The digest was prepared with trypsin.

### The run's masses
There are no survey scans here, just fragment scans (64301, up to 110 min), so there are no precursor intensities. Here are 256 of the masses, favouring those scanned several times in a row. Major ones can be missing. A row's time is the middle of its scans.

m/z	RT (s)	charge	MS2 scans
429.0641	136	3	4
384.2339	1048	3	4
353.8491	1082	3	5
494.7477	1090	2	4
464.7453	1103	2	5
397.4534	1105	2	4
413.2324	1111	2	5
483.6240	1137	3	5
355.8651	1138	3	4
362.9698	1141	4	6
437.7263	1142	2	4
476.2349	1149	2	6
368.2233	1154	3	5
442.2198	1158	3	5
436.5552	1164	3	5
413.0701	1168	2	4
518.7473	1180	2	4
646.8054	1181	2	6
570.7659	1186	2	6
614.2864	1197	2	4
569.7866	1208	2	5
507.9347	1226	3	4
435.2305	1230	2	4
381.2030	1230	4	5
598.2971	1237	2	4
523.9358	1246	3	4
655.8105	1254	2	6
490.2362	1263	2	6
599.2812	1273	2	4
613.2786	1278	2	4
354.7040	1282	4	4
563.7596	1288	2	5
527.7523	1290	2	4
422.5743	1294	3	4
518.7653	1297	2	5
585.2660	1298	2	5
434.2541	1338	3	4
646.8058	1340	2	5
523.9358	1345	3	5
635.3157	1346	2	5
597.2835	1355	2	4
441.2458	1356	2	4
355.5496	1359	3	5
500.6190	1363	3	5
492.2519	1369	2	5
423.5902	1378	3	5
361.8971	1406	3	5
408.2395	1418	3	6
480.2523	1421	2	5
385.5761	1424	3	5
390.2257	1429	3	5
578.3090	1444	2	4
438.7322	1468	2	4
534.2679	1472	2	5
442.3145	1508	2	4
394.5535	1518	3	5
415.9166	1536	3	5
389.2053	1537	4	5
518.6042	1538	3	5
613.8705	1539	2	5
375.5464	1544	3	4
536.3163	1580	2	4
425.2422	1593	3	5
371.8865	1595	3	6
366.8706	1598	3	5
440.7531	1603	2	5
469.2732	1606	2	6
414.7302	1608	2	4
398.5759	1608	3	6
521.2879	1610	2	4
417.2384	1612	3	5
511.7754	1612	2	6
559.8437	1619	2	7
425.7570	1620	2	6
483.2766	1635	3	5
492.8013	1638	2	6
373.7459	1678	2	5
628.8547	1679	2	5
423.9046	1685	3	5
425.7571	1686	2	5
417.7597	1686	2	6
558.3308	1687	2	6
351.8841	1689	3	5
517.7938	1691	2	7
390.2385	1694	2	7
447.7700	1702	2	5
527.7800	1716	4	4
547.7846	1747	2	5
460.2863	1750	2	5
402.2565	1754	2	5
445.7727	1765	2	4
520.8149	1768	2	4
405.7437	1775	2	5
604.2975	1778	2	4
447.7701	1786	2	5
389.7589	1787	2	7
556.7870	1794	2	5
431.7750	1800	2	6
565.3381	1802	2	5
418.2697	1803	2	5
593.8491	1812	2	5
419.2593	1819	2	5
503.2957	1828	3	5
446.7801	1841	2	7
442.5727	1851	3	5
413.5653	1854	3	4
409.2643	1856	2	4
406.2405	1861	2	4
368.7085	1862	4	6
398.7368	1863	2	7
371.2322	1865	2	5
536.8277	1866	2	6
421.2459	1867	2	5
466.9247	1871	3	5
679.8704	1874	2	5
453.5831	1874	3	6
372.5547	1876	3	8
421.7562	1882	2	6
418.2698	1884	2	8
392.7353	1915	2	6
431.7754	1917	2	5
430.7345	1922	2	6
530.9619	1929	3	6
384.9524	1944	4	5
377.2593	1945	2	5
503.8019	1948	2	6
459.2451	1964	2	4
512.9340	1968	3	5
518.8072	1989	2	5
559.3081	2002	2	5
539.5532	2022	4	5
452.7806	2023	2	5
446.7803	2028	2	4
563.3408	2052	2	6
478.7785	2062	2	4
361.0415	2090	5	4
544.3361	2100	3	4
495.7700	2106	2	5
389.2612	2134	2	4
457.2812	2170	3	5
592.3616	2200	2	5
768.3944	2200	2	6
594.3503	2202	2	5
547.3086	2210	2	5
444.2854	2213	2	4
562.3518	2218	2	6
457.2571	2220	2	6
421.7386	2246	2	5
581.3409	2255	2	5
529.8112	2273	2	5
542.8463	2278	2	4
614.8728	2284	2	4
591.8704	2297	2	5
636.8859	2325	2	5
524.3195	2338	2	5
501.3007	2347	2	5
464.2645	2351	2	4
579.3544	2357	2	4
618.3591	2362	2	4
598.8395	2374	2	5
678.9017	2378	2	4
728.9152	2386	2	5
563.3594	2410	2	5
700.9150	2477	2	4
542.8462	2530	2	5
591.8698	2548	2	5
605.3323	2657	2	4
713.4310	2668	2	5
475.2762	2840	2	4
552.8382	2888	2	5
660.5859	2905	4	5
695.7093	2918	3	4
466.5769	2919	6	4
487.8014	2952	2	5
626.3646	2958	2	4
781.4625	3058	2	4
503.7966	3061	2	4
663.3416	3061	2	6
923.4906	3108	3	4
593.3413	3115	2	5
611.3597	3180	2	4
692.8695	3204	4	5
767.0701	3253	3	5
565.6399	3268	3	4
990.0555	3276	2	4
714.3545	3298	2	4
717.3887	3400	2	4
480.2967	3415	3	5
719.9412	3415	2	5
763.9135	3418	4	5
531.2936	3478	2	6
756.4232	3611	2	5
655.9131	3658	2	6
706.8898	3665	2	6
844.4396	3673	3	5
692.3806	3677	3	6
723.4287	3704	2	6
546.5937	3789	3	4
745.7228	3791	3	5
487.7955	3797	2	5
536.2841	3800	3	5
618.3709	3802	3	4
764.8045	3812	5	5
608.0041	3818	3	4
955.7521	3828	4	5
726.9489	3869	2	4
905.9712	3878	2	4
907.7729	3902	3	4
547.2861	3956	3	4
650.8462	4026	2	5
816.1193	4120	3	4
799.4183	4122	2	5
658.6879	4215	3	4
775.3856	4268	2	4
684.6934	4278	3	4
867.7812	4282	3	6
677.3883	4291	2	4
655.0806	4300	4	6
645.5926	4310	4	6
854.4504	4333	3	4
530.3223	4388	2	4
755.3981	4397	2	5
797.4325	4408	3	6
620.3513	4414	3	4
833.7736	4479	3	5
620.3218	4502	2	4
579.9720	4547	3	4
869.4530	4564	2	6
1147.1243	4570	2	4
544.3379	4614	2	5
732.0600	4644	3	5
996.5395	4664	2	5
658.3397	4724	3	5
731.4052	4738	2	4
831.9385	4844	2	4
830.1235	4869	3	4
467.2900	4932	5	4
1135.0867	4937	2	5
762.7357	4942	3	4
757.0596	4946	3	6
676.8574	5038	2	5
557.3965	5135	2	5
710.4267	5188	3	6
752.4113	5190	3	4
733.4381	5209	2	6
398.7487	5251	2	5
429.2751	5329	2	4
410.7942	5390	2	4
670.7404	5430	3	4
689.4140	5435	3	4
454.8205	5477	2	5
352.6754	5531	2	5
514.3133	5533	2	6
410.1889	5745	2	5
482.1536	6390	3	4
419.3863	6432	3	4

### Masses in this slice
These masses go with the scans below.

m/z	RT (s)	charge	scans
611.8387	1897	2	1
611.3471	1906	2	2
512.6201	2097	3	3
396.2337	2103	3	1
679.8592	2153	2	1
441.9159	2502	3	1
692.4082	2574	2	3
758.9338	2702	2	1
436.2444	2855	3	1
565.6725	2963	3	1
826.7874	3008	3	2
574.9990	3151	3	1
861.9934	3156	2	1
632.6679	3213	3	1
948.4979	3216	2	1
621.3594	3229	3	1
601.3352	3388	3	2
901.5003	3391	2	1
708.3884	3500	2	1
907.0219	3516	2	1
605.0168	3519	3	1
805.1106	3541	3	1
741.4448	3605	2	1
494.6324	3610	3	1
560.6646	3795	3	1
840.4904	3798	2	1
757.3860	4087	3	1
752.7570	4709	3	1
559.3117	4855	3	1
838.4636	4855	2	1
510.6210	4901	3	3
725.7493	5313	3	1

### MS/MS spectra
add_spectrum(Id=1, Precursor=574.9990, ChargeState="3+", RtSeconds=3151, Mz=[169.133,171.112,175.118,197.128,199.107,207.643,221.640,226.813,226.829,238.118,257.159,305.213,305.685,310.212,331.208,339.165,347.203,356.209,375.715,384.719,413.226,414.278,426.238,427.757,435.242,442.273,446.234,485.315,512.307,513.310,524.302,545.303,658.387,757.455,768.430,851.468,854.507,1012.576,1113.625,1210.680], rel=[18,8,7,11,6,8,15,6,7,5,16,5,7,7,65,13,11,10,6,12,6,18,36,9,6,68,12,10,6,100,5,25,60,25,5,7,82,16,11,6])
Marked peaks: y1 at 175.118, y3 at 331.208, y4 at 446.234, y5 at 545.303, y6 at 658.387, y7 at 757.455, y8 at 854.507, y8++ at 427.757, y10 at 1012.576, y11 at 1113.625, y12 at 1210.680, b1 at 442.273, b1++ at 221.640, b2 at 513.310, b2++ at 257.159, b3++ at 305.685, b4++ at 356.209, b5 at 768.430, b5++ at 384.719, b6++ at 435.242, b4-H2O++ at 347.203, b5-H2O++ at 375.715, b6-H2O at 851.468, b6-H2O++ at 426.238, b8-H2O++ at 524.302, a1 at 414.278, a2 at 485.315, PV-CO internal at 169.133, PT-CO internal at 171.112, PV internal at 197.128, PT internal at 199.107, PVL internal at 310.212, tag ion at 305.213
Top candidate: [+304.2071]-HAPTGTPVLVDGVR
Est. probability: 0.99
Alternative assignments: -

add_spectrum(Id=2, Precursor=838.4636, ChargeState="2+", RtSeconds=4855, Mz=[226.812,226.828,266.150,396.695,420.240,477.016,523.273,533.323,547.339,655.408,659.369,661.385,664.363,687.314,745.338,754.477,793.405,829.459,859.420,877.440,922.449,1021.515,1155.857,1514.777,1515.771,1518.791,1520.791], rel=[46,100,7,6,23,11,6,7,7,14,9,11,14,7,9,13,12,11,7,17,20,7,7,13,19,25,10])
Marked peaks: y3 at 655.408, y4 at 754.477, b1 at 420.240, b2 at 533.323, b3 at 664.363, b4 at 793.405, b5 at 922.449, b6 at 1021.515, prec-H2O++ at 829.459
Top candidate: [+304.2071]-DIMEEVGFK[+304.2071]
Est. probability: 0.99
Alternative assignments: -

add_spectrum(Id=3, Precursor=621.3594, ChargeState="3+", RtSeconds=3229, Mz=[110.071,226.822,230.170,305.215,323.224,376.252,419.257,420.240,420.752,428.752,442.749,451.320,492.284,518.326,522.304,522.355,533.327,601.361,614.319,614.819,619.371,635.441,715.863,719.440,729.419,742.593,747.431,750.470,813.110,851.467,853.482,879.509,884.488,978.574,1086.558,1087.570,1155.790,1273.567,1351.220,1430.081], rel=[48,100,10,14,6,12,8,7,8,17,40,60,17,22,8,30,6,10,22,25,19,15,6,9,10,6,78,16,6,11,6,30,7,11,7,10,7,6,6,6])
Marked peaks: y1 at 451.320, y2 at 522.355, y3 at 635.441, y4 at 750.470, y5 at 879.509, y6 at 978.574, b2 at 419.257, b3 at 518.326, b4 at 619.371, b5 at 747.431, b6 at 884.488, b6++ at 442.749, b7++ at 492.284, b9++ at 614.319, b4-H2O at 601.361, b5-H2O at 729.419, a5 at 719.440, H immonium at 110.071, tag ion at 305.215, b9++ isotope at 614.819
Top candidate: [+304.2071]-GGVTQHVEDLAK[+304.2071]
Est. probability: 0.99
Alternative assignments: -

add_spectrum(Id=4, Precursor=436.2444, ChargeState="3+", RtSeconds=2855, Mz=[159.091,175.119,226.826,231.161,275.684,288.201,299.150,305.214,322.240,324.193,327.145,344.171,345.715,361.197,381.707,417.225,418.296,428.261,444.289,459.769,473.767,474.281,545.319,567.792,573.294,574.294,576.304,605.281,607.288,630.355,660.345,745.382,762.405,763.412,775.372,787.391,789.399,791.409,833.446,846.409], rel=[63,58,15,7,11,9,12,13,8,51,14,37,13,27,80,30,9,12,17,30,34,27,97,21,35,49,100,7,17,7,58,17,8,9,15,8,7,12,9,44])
Marked peaks: y1 at 175.119, y2 at 361.197, y3 at 474.281, y4 at 545.319, y5 at 660.345, y6 at 775.372, y7 at 846.409, b1++ at 231.161, b3++ at 324.193, b4 at 762.405, b4++ at 381.707, b5 at 833.446, b5++ at 417.225, b6++ at 473.767, y2-NH3 at 344.171, b3-NH3 at 630.355, b4-NH3 at 745.382, W immonium at 159.091, tag ion at 305.214
Top candidate: [+304.2071]-RADDALWR
Est. probability: 0.99
Alternative assignments: -

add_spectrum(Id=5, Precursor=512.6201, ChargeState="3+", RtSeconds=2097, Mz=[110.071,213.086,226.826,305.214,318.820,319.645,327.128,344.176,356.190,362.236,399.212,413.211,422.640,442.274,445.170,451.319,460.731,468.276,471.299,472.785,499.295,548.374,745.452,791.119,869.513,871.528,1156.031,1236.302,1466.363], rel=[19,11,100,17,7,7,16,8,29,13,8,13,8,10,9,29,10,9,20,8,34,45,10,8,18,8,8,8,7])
Marked peaks: y1 at 451.319, y2 at 548.374, b1 at 362.236, b2 at 499.295, b4++ at 356.190, b5++ at 413.211, a2 at 471.299, PD internal at 213.086, PDN internal at 327.128, H immonium at 110.071, tag ion at 305.214
Top candidate: [+304.2071]-GHPDNYPK[+304.2071]
Est. probability: 0.99
Alternative assignments: -

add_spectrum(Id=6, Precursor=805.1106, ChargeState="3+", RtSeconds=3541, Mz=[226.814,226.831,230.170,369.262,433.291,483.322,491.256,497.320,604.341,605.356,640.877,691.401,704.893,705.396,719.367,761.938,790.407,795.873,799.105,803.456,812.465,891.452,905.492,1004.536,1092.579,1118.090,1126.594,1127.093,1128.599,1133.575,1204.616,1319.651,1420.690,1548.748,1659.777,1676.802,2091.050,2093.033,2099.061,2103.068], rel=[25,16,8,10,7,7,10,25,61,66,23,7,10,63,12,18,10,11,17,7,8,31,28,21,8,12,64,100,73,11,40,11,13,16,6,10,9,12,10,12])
Marked peaks: y5 at 491.256, y6 at 604.341, y7 at 719.367, y8 at 790.407, y9 at 891.452, y10 at 1004.536, y11 at 1133.575, y12 at 1204.616, y13 at 1319.651, y14 at 1420.690, y16 at 1548.748, y17 at 1676.802, b1++ at 369.262, b2++ at 433.291, b4++ at 497.320, b6++ at 605.356, b7++ at 640.877, b8++ at 705.396, b9++ at 761.938, b10++ at 812.465, b12++ at 905.492, y17-NH3 at 1659.777, b10-H2O++ at 803.456, prec-H2O+++ at 799.105
Top candidate: [+304.2071]-K[+304.2071]QGATDAEITADLASASR
Est. probability: 0.99
Alternative assignments: -

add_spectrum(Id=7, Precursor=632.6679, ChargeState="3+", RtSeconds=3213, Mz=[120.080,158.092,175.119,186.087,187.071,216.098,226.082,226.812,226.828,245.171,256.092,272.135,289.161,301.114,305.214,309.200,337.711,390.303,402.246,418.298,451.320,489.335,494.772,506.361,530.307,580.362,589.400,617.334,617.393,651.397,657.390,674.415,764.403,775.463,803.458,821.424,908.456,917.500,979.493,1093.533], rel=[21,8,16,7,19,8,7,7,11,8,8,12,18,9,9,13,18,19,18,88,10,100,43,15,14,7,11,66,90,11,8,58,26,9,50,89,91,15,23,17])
Marked peaks: y1 at 175.119, y2 at 289.161, y3 at 402.246, y4 at 530.307, y5 at 617.334, y6 at 764.403, y7 at 821.424, y8 at 908.456, y9 at 979.493, y10 at 1093.533, b1 at 418.298, b2 at 489.335, b3 at 617.393, b4 at 674.415, b5 at 803.458, b6 at 917.500, y1-NH3 at 158.092, y2-NH3 at 272.135, b4-NH3 at 657.390, a1 at 390.303, a3 at 589.400, a5 at 775.463, QG internal at 186.087, GE internal at 187.071, SQ internal at 216.098, GEN internal at 301.114, F immonium at 120.080, tag ion at 305.214
Top candidate: [+304.2071]-IAQGENASGFSQINR
Est. probability: 0.99
Alternative assignments: -

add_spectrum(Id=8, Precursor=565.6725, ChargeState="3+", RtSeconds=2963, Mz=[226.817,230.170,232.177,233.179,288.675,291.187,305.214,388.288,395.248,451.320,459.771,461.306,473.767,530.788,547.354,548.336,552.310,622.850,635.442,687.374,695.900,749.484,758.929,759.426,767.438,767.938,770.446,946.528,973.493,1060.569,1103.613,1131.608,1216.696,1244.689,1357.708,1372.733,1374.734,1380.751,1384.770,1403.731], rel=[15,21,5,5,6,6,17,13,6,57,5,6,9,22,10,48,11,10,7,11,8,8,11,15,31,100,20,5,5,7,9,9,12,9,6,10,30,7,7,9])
Marked peaks: y1 at 451.320, y3 at 635.442, y4 at 749.484, b2++ at 288.675, b5 at 946.528, b5++ at 473.767, b6 at 1060.569, b6++ at 530.788, b7 at 1131.608, b8 at 1244.689, b8++ at 622.850, y8-H2O at 1216.696, b3-NH3 at 687.374, a7 at 1103.613, tag ion at 305.214
Top candidate: [+304.2071]-RDQIENAIK[+304.2071]
Est. probability: 0.99
Alternative assignments: -

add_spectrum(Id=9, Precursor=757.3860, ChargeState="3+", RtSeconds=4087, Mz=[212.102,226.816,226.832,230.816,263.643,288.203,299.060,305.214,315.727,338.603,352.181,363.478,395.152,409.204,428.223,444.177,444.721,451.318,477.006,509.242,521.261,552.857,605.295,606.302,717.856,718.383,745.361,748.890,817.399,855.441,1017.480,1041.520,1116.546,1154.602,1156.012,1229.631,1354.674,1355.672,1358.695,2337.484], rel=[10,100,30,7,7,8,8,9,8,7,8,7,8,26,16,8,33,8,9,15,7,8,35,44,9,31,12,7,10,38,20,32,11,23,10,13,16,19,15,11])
Marked peaks: y6 at 605.295, y7 at 718.383, y8 at 855.441, y8++ at 428.223, y9 at 1041.520, y9++ at 521.261, y10 at 1154.602, b3 at 606.302, b5 at 817.399, b7 at 1017.480, b8 at 1116.546, b9 at 1229.631, tag ion at 305.214
Top candidate: [+304.2071]-GEDPNAEVLWHIGNTASR
Est. probability: 0.90
Alternative assignments: -

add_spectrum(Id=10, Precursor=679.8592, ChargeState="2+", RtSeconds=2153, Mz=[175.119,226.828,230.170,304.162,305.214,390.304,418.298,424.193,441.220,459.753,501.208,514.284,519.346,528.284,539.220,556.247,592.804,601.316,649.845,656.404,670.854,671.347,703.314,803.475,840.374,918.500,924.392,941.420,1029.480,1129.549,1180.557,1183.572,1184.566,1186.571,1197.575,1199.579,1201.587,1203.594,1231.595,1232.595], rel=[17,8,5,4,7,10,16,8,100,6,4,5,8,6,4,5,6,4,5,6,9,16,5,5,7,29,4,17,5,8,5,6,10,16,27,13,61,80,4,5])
Marked peaks: y1 at 175.119, y2 at 304.162, y3 at 441.220, y4 at 556.247, y5 at 703.314, y6 at 840.374, y7 at 941.420, b1 at 418.298, b2 at 519.346, b3 at 656.404, b4 at 803.475, b5 at 918.500, b5++ at 459.753, b6++ at 528.284, b7++ at 592.804, y3-NH3 at 424.193, y4-NH3 at 539.220, y7-NH3 at 924.392, a1 at 390.304, prec-H2O++ at 670.854, prec-NH3++ at 671.347, THFD internal at 501.208, tag ion at 305.214
Top candidate: [+304.2071]-ITHFDHER
Est. probability: 0.99
Alternative assignments: -

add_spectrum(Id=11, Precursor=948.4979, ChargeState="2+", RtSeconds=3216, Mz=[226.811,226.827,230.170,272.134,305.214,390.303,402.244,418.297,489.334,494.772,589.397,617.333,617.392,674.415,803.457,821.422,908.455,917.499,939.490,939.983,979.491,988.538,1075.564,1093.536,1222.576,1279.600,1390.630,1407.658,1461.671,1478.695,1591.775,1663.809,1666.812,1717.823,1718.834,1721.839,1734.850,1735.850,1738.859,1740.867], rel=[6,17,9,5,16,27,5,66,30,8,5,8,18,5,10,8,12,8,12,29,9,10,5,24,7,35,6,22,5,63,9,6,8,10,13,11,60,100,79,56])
Same neutral mass as scan 7, at another charge and at about the same time. The peaks in common include that scan's b5, b6, y3, y5, y7, y8, y9 and y10.
Marked peaks: y3 at 402.244, y5 at 617.333, y7 at 821.422, y8 at 908.455, y9 at 979.491, y10 at 1093.536, y11 at 1222.576, y12 at 1279.600, y13 at 1407.658, y14 at 1478.695, b1 at 418.297, b2 at 489.334, b3 at 617.392, b4 at 674.415, b5 at 803.457, b6 at 917.499, b7 at 988.538, b8 at 1075.564, y2-NH3 at 272.134, y13-NH3 at 1390.630, y14-NH3 at 1461.671, a1 at 390.303, a3 at 589.397, prec-H2O++ at 939.490, prec-NH3++ at 939.983, tag ion at 305.214
Top candidate: [+304.2071]-IAQGENASGFSQINR
Est. probability: 0.99
Alternative assignments: -

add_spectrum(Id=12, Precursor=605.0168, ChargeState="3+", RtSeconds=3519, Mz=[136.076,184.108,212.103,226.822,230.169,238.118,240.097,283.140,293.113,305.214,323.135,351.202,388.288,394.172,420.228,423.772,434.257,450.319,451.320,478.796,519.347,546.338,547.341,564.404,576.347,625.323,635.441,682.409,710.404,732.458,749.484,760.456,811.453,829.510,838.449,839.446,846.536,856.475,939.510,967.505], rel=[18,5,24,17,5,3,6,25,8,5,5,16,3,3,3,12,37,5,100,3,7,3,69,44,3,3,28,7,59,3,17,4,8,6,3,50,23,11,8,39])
Marked peaks: y1 at 451.320, y2 at 564.404, y3 at 635.441, y4 at 749.484, y5 at 846.536, y5++ at 423.772, b1 at 434.257, b2 at 547.341, b3 at 710.404, b4 at 839.446, b5 at 967.505, y4-NH3 at 732.458, y5-NH3 at 829.510, a2 at 519.347, a3 at 682.409, a4 at 811.453, a5 at 939.510, PN-CO internal at 184.108, PN internal at 212.103, PNA internal at 283.140, YE internal at 293.113, Y immonium at 136.076, tag ion at 305.214
Top candidate: [+304.2071]-EIYEQPNAIK[+304.2071]
Est. probability: 0.99
Alternative assignments: -

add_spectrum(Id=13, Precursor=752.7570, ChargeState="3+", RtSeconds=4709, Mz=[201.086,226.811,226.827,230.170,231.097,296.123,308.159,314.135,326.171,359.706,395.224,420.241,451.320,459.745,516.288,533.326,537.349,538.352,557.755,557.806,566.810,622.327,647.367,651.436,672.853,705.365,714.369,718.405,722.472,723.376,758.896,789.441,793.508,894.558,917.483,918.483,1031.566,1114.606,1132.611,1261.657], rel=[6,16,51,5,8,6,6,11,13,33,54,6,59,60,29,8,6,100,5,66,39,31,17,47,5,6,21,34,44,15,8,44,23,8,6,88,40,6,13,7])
Marked peaks: y1 at 451.320, y2 at 538.352, y3 at 651.436, y4 at 722.472, y5 at 793.508, y6 at 894.558, b1 at 420.241, b2 at 533.326, b3 at 647.367, b4 at 718.405, b5 at 789.441, b6 at 918.483, b7 at 1031.566, b8 at 1132.611, b9 at 1261.657, b8-H2O at 1114.606, AE internal at 201.086, TE internal at 231.097
Top candidate: [+304.2071]-DLNAAELTETTAALSK[+304.2071]
Est. probability: 0.99
Alternative assignments: -

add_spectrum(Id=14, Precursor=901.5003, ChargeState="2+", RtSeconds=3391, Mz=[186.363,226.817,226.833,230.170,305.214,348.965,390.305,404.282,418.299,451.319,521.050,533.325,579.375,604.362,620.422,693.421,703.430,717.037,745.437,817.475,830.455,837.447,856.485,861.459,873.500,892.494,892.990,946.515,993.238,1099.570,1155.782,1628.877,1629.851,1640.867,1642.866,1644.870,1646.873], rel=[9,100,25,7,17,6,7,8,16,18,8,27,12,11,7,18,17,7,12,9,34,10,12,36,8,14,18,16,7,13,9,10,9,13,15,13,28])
Marked peaks: y1 at 451.319, y2 at 579.375, y3 at 693.421, y4 at 856.485, y6 at 1099.570, b1 at 418.299, b2 at 533.325, b3 at 604.362, b4 at 703.430, b5 at 817.475, b6 at 946.515, a1 at 390.305, prec-H2O++ at 892.494, prec-NH3++ at 892.990, tag ion at 305.214
Top candidate: [+304.2071]-IDAVNEYNQK[+304.2071]
Est. probability: 0.99
Alternative assignments: -

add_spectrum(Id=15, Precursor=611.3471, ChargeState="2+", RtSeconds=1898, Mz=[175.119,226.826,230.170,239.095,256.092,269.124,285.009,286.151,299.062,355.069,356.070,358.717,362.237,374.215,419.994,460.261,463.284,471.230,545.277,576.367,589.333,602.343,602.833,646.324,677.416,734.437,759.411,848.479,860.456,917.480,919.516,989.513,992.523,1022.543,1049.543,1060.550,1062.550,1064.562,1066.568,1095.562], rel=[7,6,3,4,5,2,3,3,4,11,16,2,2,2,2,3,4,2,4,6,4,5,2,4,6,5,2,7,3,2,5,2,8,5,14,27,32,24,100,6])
Marked peaks: y1 at 175.119, y3 at 374.215, y5 at 545.277, y6 at 646.324, y7 at 759.411, y8 at 860.456, b1 at 362.237, b2 at 463.284, b3 at 576.367, b4 at 677.416, b5 at 734.437, b6 at 848.479, b7 at 919.516, y2-NH3 at 286.151, y4-NH3 at 471.230, prec-H2O++ at 602.343, prec-NH3++ at 602.833
Top candidate: [+304.2071]-GTLTGNAQR
Est. probability: 0.99
Alternative assignments: -

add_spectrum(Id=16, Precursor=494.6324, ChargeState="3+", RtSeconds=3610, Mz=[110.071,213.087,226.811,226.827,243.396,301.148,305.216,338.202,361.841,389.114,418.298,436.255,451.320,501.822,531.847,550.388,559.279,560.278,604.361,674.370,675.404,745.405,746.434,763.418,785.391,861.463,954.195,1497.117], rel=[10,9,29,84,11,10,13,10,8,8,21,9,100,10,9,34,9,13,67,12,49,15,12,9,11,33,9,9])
Marked peaks: y1 at 451.320, y2 at 550.388, b1 at 418.298, b3 at 604.361, b4 at 675.404, b5 at 746.434, b6 at 861.463, tag ion at 305.216
Top candidate: [+304.2071]-LADAADAVK[+304.2071]
Est. probability: 0.99
Alternative assignments: -

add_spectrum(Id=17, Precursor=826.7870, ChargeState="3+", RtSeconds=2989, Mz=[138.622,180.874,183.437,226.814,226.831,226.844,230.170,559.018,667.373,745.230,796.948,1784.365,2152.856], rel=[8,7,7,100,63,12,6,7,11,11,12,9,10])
Marked peaks: none made
Top candidate: none found

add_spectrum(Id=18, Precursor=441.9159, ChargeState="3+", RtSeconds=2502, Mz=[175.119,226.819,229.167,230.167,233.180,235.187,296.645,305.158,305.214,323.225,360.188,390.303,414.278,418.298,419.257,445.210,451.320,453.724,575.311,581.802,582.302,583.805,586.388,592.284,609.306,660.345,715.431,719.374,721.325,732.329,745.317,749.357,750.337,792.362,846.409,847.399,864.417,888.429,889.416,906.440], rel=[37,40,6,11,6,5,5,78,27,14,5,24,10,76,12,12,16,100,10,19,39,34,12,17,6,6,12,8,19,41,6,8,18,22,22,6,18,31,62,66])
Marked peaks: y1 at 175.119, y4 at 609.306, y4++ at 305.158, y7 at 906.440, y7++ at 453.724, b1 at 418.298, b3 at 586.388, b4 at 715.431, b7++ at 575.311, y4-NH3 at 592.284, y4-NH3++ at 296.645, y5-NH3 at 721.325, y6-NH3 at 792.362, y7-H2O at 888.429, y7-NH3 at 889.416, y7-NH3++ at 445.210, a1 at 390.303, PAEYRD internal at 732.329, tag ion at 305.214
Top candidate: [+304.2071]-IPAEYRDR
Est. probability: 0.95
Alternative assignments: -

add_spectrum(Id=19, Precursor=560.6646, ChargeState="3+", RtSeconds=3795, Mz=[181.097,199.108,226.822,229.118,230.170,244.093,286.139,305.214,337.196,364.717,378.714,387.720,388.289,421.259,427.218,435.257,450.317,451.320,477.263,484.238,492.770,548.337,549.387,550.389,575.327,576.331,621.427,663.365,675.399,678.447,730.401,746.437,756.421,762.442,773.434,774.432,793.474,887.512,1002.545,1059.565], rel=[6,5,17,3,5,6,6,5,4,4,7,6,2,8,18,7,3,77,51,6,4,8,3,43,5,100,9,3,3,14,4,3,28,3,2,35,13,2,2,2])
Marked peaks: y1 at 451.320, y2 at 550.389, y3 at 621.427, y4 at 678.447, y5 at 793.474, b2 at 477.263, b3 at 576.331, b5 at 774.432, b6 at 887.512, b7 at 1002.545, b8 at 1059.565, b5-H2O at 756.421, a3 at 548.337, a5 at 746.437, PT-H2O internal at 181.097, PT internal at 199.108, LD internal at 229.118, DGA internal at 244.093, LDG internal at 286.139, PTLD internal at 427.218, PTLDG internal at 484.238, tag ion at 305.214
Top candidate: [+304.2071]-GDVPTLDGAVK[+304.2071]
Est. probability: 0.99
Alternative assignments: -

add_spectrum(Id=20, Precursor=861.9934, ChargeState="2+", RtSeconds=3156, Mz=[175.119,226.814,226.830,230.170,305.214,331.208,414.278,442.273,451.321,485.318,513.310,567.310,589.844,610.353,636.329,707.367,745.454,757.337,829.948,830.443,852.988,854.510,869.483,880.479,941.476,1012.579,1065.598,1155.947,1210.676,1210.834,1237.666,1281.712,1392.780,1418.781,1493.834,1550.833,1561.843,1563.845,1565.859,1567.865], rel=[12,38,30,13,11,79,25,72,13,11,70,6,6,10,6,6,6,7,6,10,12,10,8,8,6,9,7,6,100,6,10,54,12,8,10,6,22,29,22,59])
The same neutral mass as scan 1, at another charge and at about the same time. Recurring here: that scan's b1, b2, y1, y3, y8, y10 and y12.
Marked peaks: y1 at 175.119, y3 at 331.208, y8 at 854.510, y10 at 1012.579, y12 at 1210.676, y13 at 1281.712, b1 at 442.273, b2 at 513.310, b6 at 869.483, b8 at 1065.598, b9++ at 589.844, b11 at 1392.780, a1 at 414.278, a2 at 485.318, prec-H2O++ at 852.988, tag ion at 305.214
Top candidate: [+304.2071]-HAPTGTPVLVDGVR
Est. probability: 0.99
Alternative assignments: -

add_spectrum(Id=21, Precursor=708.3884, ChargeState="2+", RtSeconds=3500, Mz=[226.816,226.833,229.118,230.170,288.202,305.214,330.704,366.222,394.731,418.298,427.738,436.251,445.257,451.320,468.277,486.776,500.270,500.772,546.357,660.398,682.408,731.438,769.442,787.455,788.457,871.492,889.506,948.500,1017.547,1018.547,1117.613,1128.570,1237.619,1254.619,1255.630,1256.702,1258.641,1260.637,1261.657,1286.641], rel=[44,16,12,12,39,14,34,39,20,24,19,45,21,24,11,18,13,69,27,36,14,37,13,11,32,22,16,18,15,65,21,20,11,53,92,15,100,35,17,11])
Marked peaks: y2 at 288.202, y8 at 948.500, b1 at 468.277, b3 at 682.408, b4 at 769.442, b7 at 1128.570, tag ion at 305.214
Top candidate: [+304.2071]-YTLSTEELR
Est. probability: 0.90
Alternative assignments: -

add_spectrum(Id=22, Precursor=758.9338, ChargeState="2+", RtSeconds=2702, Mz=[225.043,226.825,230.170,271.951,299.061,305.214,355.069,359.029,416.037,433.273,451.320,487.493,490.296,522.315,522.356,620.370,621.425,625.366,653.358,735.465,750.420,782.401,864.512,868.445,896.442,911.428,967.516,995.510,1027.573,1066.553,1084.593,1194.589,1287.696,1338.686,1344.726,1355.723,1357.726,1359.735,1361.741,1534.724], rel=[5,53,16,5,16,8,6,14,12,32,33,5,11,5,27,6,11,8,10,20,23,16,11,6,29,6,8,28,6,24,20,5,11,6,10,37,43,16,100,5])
Marked peaks: y1 at 451.320, y2 at 522.356, y3 at 621.425, y4 at 735.465, y5 at 864.512, y6 at 1027.573, y7 at 1084.593, b1 at 433.273, b2 at 490.296, b3 at 653.358, b4 at 782.401, b5 at 896.442, b6 at 995.510, b7 at 1066.553, a3 at 625.366, a5 at 868.445, a6 at 967.516, prec-NH3++ at 750.420, tag ion at 305.214
Top candidate: [+304.2071]-QGYENVAK[+304.2071]
Est. probability: 0.99
Alternative assignments: -

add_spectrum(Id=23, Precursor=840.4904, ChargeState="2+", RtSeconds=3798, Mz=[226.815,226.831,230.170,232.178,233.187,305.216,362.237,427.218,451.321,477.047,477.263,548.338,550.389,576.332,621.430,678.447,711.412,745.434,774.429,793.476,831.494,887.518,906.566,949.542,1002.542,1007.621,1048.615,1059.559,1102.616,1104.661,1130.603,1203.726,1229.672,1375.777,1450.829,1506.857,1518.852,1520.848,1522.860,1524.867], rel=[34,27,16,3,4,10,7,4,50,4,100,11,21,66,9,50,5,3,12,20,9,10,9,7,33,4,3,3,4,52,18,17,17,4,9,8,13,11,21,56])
The same neutral mass as scan 19, at another charge and at about the same time. Recurring here: that scan's b6, b7, b8, y1, y2, y3, y4 and y5.
Marked peaks: y1 at 451.321, y2 at 550.389, y3 at 621.430, y4 at 678.447, y5 at 793.476, y6 at 906.566, y8 at 1104.661, y9 at 1203.726, b1 at 362.237, b2 at 477.263, b3 at 576.332, b5 at 774.429, b6 at 887.518, b7 at 1002.542, b8 at 1059.559, b9 at 1130.603, b10 at 1229.672, a3 at 548.338, prec-H2O++ at 831.494, PTLD internal at 427.218, tag ion at 305.216
Top candidate: [+304.2071]-GDVPTLDGAVK[+304.2071]
Est. probability: 0.99
Alternative assignments: -

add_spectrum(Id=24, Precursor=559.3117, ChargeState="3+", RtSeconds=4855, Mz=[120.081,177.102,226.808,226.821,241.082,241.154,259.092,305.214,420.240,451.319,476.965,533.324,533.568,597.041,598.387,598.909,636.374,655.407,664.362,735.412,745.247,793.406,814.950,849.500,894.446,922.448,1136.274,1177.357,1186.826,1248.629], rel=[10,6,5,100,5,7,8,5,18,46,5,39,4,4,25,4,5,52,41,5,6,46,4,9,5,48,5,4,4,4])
The same neutral mass as scan 2, in a different charge state and at about the same time. Shared peaks include scan 2's b1, b2, b3, b4, b5 and y3.
Marked peaks: y1 at 451.319, y2 at 598.387, y3 at 655.407, b1 at 420.240, b2 at 533.324, b3 at 664.362, b4 at 793.406, b5 at 922.448, a3 at 636.374, EE-H2O internal at 241.082, EE internal at 259.092, F immonium at 120.081, tag ion at 305.214
Top candidate: [+304.2071]-DIMEEVGFK[+304.2071]
Est. probability: 0.99
Alternative assignments: -

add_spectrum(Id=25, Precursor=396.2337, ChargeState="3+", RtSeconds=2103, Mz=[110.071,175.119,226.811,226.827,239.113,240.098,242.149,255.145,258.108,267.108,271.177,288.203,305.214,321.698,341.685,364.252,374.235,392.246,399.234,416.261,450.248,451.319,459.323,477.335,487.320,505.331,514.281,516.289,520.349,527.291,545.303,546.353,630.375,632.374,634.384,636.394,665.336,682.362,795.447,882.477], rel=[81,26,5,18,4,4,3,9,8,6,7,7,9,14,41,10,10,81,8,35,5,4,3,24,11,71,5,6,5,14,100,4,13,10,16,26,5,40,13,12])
Marked peaks: y1 at 175.119, y2 at 288.203, y3 at 416.261, y4 at 545.303, y5 at 682.362, y5++ at 341.685, y6 at 795.447, b1 at 392.246, b2 at 505.331, b3++ at 321.698, b5++ at 450.248, y2-NH3 at 271.177, y3-NH3 at 399.234, y4-H2O at 527.291, y5-NH3 at 665.336, b2-H2O at 487.320, a1 at 364.252, a2 at 477.335, HE-CO internal at 239.113, EQ-H2O internal at 240.098, QL internal at 242.149, EQ internal at 258.108, HE internal at 267.108, H immonium at 110.071, tag ion at 305.214
Top candidate: [+304.2071]-SLHEQLR
Est. probability: 0.99
Alternative assignments: -

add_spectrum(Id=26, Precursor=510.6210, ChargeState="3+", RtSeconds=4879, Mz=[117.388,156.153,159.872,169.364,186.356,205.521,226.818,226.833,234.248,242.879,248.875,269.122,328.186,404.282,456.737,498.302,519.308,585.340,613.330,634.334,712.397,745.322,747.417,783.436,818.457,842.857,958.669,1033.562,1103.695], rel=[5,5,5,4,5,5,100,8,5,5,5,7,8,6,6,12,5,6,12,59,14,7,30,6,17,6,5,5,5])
Marked peaks: y3 at 712.397, y4 at 783.436, y5++ at 456.737, b4 at 747.417, b5 at 818.457
Top candidate: [+304.2071]-ALEEANM[+15.9949]K[+304.2071]
Est. probability: 0.45
Alternative assignments: other (prob. 0.55)

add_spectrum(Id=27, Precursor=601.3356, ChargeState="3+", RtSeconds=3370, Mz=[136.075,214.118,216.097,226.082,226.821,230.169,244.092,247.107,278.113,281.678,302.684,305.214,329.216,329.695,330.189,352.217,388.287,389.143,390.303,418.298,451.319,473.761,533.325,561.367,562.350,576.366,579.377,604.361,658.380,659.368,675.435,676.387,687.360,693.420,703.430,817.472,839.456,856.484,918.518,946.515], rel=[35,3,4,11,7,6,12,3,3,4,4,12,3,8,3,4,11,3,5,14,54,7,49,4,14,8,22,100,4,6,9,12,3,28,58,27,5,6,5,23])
Same neutral mass as scan 14, in a different charge state and at about the same time. Recurring here: scan 14's b3, b4, b5, b6, y1, y2, y3 and y4.
Marked peaks: y1 at 451.319, y2 at 579.377, y3 at 693.420, y4 at 856.484, b1 at 418.298, b2 at 533.325, b3 at 604.361, b4 at 703.430, b5 at 817.472, b6 at 946.515, y2-H2O at 561.367, y2-NH3 at 562.350, y2-NH3++ at 281.678, y3-NH3 at 676.387, y4-NH3 at 839.456, a1 at 390.303, a3 at 576.366, a4 at 675.435, a6 at 918.518, VN internal at 214.118, NE-CO internal at 216.097, NE-H2O internal at 226.082, NE internal at 244.092, YN internal at 278.113, Y immonium at 136.075, tag ion at 305.214
Top candidate: [+304.2071]-IDAVNEYNQK[+304.2071]
Est. probability: 0.99
Alternative assignments: -

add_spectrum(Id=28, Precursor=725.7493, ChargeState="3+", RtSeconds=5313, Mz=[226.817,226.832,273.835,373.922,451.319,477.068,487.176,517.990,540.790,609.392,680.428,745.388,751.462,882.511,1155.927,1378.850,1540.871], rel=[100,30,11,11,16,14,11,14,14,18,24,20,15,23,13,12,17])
Marked peaks: y1 at 451.319, y3 at 609.392, b3 at 680.428, b4 at 751.462, b5 at 882.511
Top candidate: [+304.2071]-IVYAMSELGLNASAK[+304.2071]
Est. probability: 0.90
Alternative assignments: -

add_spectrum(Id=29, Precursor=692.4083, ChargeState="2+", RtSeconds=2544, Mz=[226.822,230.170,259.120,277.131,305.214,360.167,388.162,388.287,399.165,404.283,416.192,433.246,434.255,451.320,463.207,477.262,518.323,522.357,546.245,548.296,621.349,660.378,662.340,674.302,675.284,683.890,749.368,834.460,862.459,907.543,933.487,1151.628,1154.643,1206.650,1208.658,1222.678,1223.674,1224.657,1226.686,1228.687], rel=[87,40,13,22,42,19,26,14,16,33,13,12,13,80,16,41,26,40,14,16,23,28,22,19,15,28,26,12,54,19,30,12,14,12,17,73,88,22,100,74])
Marked peaks: y1 at 451.320, y2 at 522.357, y6 at 907.543, b2 at 477.262, b3 at 548.296, b4 at 662.340, b5 at 749.368, b6 at 862.459, b7 at 933.487, a6 at 834.460, prec-NH3++ at 683.890, tag ion at 305.214
Top candidate: [+304.2071]-GDANSIAK[+304.2071]
Est. probability: 0.99
Alternative assignments: -

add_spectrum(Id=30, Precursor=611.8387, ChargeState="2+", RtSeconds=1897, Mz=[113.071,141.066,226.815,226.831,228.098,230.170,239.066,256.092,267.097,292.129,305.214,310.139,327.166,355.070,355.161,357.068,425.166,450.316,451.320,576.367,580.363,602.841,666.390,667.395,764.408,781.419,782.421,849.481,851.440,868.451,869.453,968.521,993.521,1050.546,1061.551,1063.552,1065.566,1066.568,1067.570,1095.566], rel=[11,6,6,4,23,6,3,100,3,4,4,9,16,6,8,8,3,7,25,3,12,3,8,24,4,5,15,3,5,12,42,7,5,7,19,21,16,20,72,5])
Marked peaks: none made
Top candidate: none found

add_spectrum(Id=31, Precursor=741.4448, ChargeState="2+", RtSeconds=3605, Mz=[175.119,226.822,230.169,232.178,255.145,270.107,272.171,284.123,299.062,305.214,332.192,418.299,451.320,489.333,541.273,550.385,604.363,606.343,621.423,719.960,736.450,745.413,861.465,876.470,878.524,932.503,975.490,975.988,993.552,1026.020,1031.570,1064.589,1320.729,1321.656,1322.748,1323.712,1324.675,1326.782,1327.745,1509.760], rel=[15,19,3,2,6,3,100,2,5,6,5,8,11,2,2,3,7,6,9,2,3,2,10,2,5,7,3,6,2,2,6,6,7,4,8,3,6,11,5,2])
Same neutral mass as scan 16, in a different charge state and at about the same time. Recurring here: that scan's b1, b3, b6, y1 and y2.
Marked peaks: y1 at 451.320, y2 at 550.385, y3 at 621.423, y4 at 736.450, y6 at 878.524, y7 at 993.552, y8 at 1064.589, b1 at 418.299, b2 at 489.333, b3 at 604.363, b6 at 861.465, b7 at 932.503, b8 at 1031.570, tag ion at 305.214
Top candidate: [+304.2071]-LADAADAVK[+304.2071]
Est. probability: 0.99
Alternative assignments: -

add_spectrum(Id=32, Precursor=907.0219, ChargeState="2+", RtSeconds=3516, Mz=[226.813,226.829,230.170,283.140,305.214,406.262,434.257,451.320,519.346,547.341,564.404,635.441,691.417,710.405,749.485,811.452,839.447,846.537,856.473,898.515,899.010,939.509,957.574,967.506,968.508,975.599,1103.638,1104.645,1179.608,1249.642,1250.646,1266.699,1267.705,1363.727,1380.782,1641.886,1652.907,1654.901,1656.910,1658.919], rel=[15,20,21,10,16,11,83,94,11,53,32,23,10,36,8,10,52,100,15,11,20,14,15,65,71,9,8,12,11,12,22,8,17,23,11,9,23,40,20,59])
The same neutral mass as scan 12, in a different charge state and at about the same time. Recurring here: scan 12's b3, b4, b5, y1, y2, y3, y4 and y5.
Marked peaks: y1 at 451.320, y2 at 564.404, y3 at 635.441, y4 at 749.485, y5 at 846.537, y7 at 1103.638, y8 at 1266.699, b1 at 434.257, b2 at 547.341, b3 at 710.405, b4 at 839.447, b5 at 967.506, b8 at 1249.642, y6-NH3 at 957.574, a1 at 406.262, a2 at 519.346, a4 at 811.452, a5 at 939.509, prec-NH3++ at 898.515, PNA internal at 283.140, tag ion at 305.214, prec-NH3++ isotope at 899.010, b5 isotope at 968.508
Top candidate: [+304.2071]-EIYEQPNAIK[+304.2071]
Est. probability: 0.99
Alternative assignments: -

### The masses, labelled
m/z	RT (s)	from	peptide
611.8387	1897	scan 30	unknown
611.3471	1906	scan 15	[+304.2071]-GTLTGNAQR
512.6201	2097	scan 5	[+304.2071]-GHPDNYPK[+304.2071]
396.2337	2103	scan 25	[+304.2071]-SLHEQLR
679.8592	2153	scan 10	[+304.2071]-ITHFDHER
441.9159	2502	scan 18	[+304.2071]-IPAEYRDR
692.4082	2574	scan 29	[+304.2071]-GDANSIAK[+304.2071]
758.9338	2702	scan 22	[+304.2071]-QGYENVAK[+304.2071]
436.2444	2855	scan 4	[+304.2071]-RADDALWR
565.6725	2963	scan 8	[+304.2071]-RDQIENAIK[+304.2071]
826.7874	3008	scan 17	unknown
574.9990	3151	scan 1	[+304.2071]-HAPTGTPVLVDGVR
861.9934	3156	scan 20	[+304.2071]-HAPTGTPVLVDGVR
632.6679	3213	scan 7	[+304.2071]-IAQGENASGFSQINR
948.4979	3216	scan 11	[+304.2071]-IAQGENASGFSQINR
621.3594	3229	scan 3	[+304.2071]-GGVTQHVEDLAK[+304.2071]
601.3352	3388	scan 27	[+304.2071]-IDAVNEYNQK[+304.2071]
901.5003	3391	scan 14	[+304.2071]-IDAVNEYNQK[+304.2071]
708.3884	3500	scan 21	[+304.2071]-YTLSTEELR
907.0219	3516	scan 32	[+304.2071]-EIYEQPNAIK[+304.2071]
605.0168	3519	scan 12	[+304.2071]-EIYEQPNAIK[+304.2071]
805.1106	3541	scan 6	[+304.2071]-K[+304.2071]QGATDAEITADLASASR
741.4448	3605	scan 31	[+304.2071]-LADAADAVK[+304.2071]
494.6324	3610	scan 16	[+304.2071]-LADAADAVK[+304.2071]
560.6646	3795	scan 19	[+304.2071]-GDVPTLDGAVK[+304.2071]
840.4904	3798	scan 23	[+304.2071]-GDVPTLDGAVK[+304.2071]
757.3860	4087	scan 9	[+304.2071]-GEDPNAEVLWHIGNTASR
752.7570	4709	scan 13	[+304.2071]-DLNAAELTETTAALSK[+304.2071]
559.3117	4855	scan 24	[+304.2071]-DIMEEVGFK[+304.2071]
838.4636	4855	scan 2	[+304.2071]-DIMEEVGFK[+304.2071]
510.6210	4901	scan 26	[+304.2071]-ALEEANM[+15.9949]K[+304.2071] (only a guess)
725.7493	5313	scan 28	[+304.2071]-IVYAMSELGLNASAK[+304.2071]